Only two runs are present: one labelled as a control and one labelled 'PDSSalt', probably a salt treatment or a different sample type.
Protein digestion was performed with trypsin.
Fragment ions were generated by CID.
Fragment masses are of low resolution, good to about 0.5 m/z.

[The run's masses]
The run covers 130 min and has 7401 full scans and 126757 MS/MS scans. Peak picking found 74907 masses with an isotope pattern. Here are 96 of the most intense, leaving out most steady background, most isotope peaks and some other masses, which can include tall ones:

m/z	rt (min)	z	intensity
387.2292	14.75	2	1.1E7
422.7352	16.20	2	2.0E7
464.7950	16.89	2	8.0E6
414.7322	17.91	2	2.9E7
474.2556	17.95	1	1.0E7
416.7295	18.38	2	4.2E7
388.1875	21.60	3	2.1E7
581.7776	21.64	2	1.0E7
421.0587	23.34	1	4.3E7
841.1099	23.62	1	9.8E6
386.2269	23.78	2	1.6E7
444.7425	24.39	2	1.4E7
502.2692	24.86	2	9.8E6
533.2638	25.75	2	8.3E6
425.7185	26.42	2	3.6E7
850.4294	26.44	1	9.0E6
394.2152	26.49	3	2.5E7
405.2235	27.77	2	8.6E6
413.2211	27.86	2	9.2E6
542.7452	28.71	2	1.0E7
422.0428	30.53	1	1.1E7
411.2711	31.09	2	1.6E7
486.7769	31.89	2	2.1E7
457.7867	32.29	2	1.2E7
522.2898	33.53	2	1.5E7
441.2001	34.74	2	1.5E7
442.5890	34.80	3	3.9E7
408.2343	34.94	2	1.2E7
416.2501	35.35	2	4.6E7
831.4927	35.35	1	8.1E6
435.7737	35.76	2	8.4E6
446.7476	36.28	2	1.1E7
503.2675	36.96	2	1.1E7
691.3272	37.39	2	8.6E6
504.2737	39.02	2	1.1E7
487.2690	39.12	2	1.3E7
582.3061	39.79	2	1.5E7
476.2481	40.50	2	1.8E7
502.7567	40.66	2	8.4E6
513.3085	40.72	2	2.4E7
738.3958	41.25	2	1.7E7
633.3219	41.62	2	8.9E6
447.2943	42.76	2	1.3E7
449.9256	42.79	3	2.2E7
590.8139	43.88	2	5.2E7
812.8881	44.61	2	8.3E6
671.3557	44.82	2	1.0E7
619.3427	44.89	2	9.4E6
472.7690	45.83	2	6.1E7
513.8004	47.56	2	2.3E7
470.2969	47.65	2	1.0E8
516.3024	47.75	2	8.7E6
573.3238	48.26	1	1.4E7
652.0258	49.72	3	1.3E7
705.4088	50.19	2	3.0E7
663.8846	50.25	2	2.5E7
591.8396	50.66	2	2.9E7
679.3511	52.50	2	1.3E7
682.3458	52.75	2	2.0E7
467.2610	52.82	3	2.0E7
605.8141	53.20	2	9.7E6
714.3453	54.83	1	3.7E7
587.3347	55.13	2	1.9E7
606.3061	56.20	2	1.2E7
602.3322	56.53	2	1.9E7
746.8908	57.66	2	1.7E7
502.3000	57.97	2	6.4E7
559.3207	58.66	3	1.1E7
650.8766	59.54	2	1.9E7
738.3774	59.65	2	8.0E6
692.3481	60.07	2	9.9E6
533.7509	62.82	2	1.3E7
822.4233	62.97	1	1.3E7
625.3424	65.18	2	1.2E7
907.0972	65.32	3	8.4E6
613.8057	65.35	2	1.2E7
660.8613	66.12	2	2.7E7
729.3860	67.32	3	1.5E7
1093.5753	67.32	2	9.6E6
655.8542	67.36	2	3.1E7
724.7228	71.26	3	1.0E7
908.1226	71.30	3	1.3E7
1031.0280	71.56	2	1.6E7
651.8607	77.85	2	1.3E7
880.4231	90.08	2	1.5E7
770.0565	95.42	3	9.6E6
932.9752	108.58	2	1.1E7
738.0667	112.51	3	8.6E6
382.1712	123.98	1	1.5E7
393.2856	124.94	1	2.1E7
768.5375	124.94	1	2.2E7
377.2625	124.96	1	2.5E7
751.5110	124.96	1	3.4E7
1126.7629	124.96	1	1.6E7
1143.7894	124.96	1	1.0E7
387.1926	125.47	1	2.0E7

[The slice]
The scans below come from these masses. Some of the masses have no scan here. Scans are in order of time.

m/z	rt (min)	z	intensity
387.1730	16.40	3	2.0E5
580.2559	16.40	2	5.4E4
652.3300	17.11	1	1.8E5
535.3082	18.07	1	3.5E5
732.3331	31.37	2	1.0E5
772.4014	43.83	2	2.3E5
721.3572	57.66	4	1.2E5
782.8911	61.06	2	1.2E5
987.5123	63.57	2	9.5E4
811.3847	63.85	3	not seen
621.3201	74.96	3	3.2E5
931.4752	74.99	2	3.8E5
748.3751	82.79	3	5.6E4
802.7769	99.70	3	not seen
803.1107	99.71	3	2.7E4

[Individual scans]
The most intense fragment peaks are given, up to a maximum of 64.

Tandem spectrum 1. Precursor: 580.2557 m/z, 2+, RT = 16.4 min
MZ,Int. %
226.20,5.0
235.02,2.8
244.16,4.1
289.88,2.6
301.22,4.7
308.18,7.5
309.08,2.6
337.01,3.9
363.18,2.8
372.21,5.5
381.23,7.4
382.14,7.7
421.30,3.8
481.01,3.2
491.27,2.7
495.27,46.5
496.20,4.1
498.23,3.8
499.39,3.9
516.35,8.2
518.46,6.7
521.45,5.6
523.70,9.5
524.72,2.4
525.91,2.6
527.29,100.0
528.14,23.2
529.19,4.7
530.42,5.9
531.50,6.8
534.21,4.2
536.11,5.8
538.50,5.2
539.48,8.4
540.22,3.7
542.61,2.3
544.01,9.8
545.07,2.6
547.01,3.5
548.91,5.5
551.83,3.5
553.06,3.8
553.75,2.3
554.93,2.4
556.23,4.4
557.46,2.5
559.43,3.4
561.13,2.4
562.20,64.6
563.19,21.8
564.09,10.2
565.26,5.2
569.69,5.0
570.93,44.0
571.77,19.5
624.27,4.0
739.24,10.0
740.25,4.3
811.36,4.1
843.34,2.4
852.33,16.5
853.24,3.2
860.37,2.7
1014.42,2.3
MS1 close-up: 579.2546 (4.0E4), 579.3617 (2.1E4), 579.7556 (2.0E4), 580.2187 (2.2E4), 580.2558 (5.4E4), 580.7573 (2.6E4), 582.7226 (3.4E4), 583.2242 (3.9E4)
First choice: LGHIDC[+57.0215]DSDK
Est. probability: 99%
Ions assigned: 244.16 (y2-H2O), 308.18 (b3), 421.30 (b4), 495.27 (y8²⁺), 523.70 (y9²⁺), 570.93 (precursor-H2O²⁺), 624.27 (y5), 739.24 (y6), 740.25 (y6 M+1), 811.36 (b7), 852.33 (y7), 853.24 (y7 M+1)

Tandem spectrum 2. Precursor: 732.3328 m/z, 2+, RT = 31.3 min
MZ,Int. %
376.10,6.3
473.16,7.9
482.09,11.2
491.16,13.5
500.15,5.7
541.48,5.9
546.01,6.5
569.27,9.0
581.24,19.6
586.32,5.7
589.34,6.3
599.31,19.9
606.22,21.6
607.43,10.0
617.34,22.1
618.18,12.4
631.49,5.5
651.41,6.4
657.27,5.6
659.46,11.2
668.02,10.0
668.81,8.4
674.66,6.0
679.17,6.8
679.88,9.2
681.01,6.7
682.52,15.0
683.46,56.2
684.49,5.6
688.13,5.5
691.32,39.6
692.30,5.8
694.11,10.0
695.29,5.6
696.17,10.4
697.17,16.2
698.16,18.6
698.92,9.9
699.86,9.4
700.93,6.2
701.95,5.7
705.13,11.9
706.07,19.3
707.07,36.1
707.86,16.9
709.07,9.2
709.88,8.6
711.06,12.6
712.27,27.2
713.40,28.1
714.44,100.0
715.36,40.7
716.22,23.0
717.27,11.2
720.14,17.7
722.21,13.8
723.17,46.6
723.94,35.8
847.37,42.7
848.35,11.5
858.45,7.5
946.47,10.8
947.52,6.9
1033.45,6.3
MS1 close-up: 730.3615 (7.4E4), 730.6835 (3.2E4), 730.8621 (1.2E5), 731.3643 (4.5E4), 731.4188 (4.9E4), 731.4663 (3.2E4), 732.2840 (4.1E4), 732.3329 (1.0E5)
First choice: EVDSSVIQDDNSR
Est. probability: 99%
Ions assigned: 376.10 (y3), 473.16 (y4-H2O), 491.16 (y4), 500.15 (b5-H2O), 599.31 (b6-H2O), 606.22 (y5), 617.34 (b6), 668.02 (y12²⁺), 712.27 (b7-H2O), 723.17 (precursor-H2O²⁺), 847.37 (y7), 848.35 (y7 M+1), 858.45 (b8), 946.47 (y8), 947.52 (y8 M+1), 1033.45 (y9)

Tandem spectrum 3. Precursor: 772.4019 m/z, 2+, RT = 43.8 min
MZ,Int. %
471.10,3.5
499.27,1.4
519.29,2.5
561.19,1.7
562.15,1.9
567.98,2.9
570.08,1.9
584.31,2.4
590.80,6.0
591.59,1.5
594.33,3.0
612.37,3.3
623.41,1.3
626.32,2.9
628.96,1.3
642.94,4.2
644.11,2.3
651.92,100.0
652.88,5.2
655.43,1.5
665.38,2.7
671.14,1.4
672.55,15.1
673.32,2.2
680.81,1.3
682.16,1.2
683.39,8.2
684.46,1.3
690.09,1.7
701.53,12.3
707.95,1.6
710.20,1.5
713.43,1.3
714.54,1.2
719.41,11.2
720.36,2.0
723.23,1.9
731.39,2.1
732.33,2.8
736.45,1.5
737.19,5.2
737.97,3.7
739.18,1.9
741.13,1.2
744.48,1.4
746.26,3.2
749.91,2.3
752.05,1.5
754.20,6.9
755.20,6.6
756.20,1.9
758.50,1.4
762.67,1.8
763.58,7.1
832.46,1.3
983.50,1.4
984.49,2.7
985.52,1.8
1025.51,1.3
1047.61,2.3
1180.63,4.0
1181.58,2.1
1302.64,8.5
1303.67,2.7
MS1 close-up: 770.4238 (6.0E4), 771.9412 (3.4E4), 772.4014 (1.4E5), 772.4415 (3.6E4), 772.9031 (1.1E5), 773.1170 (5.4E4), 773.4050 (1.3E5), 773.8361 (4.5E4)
First choice: AAVPNGSDITVSAVDK
Est. probability: 90%
Ions assigned: 519.29 (y5), 651.92 (y13²⁺), 701.53 (y14²⁺ or y7-H2O), 719.41 (y7), 720.36 (y7 M+1), 763.58 (precursor-H2O²⁺), 1302.64 (y13), 1303.67 (y13 M+1)

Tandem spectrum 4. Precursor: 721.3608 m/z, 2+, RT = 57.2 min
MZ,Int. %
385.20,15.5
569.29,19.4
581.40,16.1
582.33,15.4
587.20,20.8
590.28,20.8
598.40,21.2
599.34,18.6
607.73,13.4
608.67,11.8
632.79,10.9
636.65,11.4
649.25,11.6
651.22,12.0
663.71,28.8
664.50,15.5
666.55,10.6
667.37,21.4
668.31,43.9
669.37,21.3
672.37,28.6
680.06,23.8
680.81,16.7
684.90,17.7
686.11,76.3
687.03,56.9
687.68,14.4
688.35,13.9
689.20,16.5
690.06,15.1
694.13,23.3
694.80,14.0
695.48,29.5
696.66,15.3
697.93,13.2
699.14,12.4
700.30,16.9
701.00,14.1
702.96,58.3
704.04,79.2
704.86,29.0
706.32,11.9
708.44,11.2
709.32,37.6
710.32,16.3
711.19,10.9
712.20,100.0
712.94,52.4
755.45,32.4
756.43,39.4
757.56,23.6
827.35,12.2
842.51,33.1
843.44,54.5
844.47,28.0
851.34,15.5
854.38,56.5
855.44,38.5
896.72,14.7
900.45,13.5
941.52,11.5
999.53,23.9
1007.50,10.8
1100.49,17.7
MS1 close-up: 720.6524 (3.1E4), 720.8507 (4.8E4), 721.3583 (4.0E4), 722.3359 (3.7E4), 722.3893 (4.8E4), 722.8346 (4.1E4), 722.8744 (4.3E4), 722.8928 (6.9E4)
First choice: GWLTEPGPDAELR as its M+1 isotope
Est. probability: 55%
Ions assigned: 569.29 (b5-H2O), 587.20 (b5), 700.30 (y6), 712.20 (precursor-H2O²⁺), 854.38 (y8), 855.44 (y8 M+1)

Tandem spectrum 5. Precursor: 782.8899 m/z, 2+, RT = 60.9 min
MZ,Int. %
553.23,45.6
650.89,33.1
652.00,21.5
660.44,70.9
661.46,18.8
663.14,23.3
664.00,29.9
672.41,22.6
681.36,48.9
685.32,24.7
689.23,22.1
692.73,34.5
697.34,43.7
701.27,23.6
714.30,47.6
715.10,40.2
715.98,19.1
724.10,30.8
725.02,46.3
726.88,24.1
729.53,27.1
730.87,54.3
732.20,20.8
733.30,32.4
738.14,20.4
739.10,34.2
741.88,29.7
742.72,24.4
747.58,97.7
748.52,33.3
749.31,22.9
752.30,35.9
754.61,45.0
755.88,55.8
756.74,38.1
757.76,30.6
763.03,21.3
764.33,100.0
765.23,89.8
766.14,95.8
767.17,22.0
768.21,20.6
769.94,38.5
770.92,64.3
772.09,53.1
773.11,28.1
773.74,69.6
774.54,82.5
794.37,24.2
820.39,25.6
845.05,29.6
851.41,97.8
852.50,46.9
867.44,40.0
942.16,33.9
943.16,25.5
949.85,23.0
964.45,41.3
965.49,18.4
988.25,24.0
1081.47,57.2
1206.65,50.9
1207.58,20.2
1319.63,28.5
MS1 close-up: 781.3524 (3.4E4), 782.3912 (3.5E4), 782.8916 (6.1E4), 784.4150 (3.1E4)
First choice: NMLNQLGLQNYEK
Est. probability: 99%
Ions assigned: 553.23 (y4), 660.44 (y11²⁺), 681.36 (y5), 714.30 (b6), 773.74 (precursor-H2O²⁺), 794.37 (y6), 851.41 (y7), 852.50 (y7 M+1), 964.45 (y8), 965.49 (y8 M+1), 1206.65 (y10), 1207.58 (y10 M+1), 1319.63 (y11)

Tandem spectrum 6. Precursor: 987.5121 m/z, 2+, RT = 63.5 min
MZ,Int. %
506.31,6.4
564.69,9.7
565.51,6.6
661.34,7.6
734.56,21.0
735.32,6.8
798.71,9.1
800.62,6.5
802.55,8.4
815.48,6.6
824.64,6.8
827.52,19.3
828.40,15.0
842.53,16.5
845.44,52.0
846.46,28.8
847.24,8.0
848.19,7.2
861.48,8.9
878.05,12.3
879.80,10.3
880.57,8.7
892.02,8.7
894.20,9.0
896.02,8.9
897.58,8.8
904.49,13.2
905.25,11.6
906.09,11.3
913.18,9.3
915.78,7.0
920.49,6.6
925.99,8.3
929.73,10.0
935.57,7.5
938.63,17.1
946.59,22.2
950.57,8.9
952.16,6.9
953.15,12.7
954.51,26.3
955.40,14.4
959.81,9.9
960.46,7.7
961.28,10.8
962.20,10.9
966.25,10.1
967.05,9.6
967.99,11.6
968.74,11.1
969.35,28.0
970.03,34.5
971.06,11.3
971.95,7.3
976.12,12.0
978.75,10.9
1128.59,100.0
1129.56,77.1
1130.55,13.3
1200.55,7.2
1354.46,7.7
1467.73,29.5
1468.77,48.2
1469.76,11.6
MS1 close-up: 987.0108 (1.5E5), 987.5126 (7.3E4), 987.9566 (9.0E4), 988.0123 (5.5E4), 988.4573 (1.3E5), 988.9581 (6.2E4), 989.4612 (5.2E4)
First choice: TLYQPELPPC[+57.0215]LQGTTVR as its M+1 isotope
Est. probability: 85%
Ions assigned: 506.31 (b4), 661.34 (y6), 734.56 (y13²⁺), 798.71 (y14²⁺), 827.52 (b7-H2O), 845.44 (b7), 846.46 (b7 M+1), 1128.59 (y10), 1129.56 (y10 M+1), 1467.73 (y13)

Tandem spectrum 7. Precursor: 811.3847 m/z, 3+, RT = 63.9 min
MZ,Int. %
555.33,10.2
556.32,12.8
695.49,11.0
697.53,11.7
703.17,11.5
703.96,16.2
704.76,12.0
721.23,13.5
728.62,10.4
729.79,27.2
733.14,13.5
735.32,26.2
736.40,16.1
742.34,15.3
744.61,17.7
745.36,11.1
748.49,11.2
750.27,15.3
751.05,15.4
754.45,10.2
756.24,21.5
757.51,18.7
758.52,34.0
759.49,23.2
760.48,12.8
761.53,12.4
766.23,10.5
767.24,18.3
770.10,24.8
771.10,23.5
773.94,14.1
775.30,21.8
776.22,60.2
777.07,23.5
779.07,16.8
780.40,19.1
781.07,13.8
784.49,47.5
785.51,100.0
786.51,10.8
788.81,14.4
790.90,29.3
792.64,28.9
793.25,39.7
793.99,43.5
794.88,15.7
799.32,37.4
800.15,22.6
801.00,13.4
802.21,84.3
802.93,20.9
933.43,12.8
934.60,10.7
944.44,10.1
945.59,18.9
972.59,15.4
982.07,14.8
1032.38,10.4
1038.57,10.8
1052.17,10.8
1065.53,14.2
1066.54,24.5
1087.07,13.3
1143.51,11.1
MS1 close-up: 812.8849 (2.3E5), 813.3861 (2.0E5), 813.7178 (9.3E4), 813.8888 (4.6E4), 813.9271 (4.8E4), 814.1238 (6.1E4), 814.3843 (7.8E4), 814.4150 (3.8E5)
First choice: none found

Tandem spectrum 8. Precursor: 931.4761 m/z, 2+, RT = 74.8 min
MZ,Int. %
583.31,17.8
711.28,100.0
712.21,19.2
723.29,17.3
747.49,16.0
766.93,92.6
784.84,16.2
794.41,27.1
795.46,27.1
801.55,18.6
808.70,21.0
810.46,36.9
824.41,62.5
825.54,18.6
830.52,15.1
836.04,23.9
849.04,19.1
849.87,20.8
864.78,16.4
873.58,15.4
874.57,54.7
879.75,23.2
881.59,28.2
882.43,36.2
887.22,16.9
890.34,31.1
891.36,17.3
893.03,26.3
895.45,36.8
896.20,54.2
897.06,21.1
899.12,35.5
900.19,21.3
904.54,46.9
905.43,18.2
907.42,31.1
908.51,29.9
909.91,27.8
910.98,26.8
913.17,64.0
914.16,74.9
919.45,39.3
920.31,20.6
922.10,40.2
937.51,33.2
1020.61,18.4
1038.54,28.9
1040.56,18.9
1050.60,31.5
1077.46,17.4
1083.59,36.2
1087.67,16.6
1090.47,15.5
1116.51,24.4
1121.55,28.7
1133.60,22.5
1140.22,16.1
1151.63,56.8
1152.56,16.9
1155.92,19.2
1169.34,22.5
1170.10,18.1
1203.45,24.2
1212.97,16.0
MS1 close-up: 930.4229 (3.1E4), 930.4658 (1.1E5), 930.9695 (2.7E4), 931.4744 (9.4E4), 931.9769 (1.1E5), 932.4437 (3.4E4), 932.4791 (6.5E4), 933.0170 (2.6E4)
First choice: ELSPQDAALLIQMNYR
Est. probability: 99%
Ions assigned: 583.31 (y4), 711.28 (y5), 712.21 (y5 M+1), 723.29 (b7-H2O), 766.93 (y13²⁺), 794.41 (b8-H2O), 810.46 (y14²⁺), 824.41 (y6), 825.54 (y6 M+1), 907.42 (b9-H2O), 919.45 (y7-H2O), 920.31 (y7-H2O M+1), 937.51 (y7), 1020.61 (b10-H2O), 1038.54 (b10), 1050.60 (y8), 1121.55 (y9), 1133.60 (b11-H2O), 1151.63 (b11), 1152.56 (b11 M+1)

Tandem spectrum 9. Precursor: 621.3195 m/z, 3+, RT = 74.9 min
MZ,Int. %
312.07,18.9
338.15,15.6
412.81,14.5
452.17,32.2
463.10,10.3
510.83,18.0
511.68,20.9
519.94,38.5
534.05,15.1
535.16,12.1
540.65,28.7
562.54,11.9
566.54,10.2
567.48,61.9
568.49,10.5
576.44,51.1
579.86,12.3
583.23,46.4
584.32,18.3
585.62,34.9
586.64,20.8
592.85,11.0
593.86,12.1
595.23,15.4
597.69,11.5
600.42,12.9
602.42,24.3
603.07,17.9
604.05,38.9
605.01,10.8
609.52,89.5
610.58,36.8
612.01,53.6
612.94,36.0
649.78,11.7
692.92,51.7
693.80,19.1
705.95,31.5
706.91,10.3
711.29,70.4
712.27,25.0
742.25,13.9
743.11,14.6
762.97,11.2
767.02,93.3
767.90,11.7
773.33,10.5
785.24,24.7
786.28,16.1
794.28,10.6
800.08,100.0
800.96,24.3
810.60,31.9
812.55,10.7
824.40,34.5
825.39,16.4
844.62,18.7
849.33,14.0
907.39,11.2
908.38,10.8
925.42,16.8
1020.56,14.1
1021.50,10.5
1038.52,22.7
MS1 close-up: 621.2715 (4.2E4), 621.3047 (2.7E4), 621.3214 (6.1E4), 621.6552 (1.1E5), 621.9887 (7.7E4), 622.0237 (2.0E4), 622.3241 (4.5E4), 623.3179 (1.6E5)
The same neutral mass as scan 8, at another charge and at about the same time. Shared peaks include that scan's b10, y4, y5, y6, y13²⁺ and y14²⁺.
First choice: ELSPQDAALLIQMNYR
Est. probability: 99%
Ions assigned: 338.15 (y2), 412.81 (y6²⁺), 452.17 (y3), 519.94 (b10²⁺), 567.48 (b11-H2O²⁺), 576.44 (b11²⁺), 583.23 (y4), 584.32 (y4 M+1), 705.95 (b13²⁺), 711.29 (y5), 712.27 (y5 M+1), 762.97 (b14²⁺), 767.02 (y13²⁺), 810.60 (y14²⁺), 824.40 (y6), 825.39 (y6 M+1), 844.62 (b15²⁺), 907.39 (b9-H2O), 925.42 (b9), 1038.52 (b10)

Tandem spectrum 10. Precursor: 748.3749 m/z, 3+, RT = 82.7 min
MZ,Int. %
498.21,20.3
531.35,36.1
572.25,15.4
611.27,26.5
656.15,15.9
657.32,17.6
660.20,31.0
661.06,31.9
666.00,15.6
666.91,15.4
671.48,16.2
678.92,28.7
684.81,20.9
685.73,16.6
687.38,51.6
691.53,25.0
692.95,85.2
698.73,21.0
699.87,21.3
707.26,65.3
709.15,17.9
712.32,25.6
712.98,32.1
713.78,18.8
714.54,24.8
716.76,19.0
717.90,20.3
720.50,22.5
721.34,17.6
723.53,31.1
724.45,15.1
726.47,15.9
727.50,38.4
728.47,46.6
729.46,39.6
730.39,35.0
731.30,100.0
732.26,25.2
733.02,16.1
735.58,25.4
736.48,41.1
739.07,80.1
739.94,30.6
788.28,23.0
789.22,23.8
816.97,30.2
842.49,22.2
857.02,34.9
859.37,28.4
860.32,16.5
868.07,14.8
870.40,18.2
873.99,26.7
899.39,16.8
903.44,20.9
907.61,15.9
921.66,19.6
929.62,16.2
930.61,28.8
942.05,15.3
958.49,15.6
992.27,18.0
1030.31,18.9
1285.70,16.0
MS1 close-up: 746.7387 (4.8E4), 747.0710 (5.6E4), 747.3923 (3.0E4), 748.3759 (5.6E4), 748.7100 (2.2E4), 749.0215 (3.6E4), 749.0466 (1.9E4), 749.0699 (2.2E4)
First choice: LAAEILMQNWDVAQEELNR
Est. probability: 99%
Ions assigned: 498.21 (b5), 531.35 (y4), 611.27 (b6), 660.20 (y5), 687.38 (y11²⁺), 692.95 (b12²⁺), 728.47 (b13²⁺), 788.28 (y6), 816.97 (y13²⁺), 857.02 (b15²⁺), 859.37 (y7), 860.32 (y7 M+1), 870.40 (b8), 958.49 (y8), 1030.31 (y17²⁺), 1285.70 (b11)

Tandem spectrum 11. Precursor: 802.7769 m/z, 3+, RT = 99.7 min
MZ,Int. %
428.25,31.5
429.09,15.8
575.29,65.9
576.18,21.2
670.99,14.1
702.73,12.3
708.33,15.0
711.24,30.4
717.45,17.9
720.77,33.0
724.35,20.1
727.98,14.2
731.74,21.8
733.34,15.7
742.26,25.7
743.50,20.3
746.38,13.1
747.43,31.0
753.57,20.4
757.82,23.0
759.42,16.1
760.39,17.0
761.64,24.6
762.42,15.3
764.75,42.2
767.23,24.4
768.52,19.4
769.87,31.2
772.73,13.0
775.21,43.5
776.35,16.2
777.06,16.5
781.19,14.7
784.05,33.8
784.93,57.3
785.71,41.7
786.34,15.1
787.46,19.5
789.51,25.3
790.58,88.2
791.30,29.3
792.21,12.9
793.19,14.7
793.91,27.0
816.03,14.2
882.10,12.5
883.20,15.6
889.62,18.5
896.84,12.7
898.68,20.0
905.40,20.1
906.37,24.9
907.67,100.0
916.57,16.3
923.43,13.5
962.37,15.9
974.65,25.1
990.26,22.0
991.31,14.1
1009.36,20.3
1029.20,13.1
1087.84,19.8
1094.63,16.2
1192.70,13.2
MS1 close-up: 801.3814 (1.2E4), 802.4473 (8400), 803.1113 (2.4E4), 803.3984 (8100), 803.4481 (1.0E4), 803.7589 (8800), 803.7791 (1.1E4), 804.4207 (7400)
First choice: VATVLLYLTDVAEGGETVFPLAK
Est. probability: 90%
Ions assigned: 428.25 (y4), 575.29 (y5), 576.18 (y5 M+1), 760.39 (b7), 775.21 (y7), 776.35 (y7 M+1), 905.40 (y17²⁺), 907.67 (b18-H2O²⁺), 916.57 (b18²⁺), 962.37 (y18²⁺), 974.65 (b9), 990.26 (b19²⁺)

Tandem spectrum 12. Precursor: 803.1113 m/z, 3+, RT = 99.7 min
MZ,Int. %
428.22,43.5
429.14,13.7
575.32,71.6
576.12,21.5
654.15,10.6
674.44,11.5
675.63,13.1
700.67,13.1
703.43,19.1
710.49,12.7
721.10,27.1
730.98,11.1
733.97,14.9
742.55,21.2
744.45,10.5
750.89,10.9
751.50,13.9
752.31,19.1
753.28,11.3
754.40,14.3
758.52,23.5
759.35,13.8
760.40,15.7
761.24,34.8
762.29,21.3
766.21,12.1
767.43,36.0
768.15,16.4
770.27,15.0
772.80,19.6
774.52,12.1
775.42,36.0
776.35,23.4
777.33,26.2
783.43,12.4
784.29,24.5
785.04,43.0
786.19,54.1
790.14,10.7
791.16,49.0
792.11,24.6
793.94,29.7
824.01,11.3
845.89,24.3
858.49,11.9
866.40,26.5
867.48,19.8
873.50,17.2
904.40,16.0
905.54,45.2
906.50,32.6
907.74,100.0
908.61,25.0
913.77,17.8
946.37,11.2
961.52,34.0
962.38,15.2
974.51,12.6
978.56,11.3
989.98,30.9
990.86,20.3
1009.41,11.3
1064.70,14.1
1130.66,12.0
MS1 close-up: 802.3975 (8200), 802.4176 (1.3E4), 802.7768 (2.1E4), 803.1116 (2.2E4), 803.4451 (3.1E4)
First choice: VATVLLYLTDVAEGGETVFPLAK as its M+1 isotope
Est. probability: 99%
Ions assigned: 428.22 (y4), 429.14 (y4 M+1), 575.32 (y5), 576.12 (y5 M+1), 674.44 (y6), 760.40 (b7), 767.43 (y15²⁺), 775.42 (y7), 776.35 (y7 M+1), 824.01 (y16²⁺), 873.50 (b8), 904.40 (y8), 905.54 (y17²⁺), 907.74 (b18-H2O²⁺), 961.52 (y9), 962.38 (y9 M+1), 974.51 (b9), 989.98 (b19²⁺), 1130.66 (b22²⁺)

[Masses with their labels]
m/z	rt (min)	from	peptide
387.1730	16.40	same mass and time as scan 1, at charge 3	LGHIDC[+57.0215]DSDK
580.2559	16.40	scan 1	LGHIDC[+57.0215]DSDK
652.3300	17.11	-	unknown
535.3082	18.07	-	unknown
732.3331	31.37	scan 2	EVDSSVIQDDNSR
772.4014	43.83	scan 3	AAVPNGSDITVSAVDK
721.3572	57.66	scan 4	GWLTEPGPDAELR as its M+1 isotope (uncertain)
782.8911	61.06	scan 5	NMLNQLGLQNYEK
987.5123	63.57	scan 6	TLYQPELPPC[+57.0215]LQGTTVR as its M+1 isotope
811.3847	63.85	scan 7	unknown
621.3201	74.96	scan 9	ELSPQDAALLIQMNYR
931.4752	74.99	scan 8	ELSPQDAALLIQMNYR
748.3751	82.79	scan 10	LAAEILMQNWDVAQEELNR
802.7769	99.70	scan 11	VATVLLYLTDVAEGGETVFPLAK
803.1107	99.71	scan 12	VATVLLYLTDVAEGGETVFPLAK as its M+1 isotope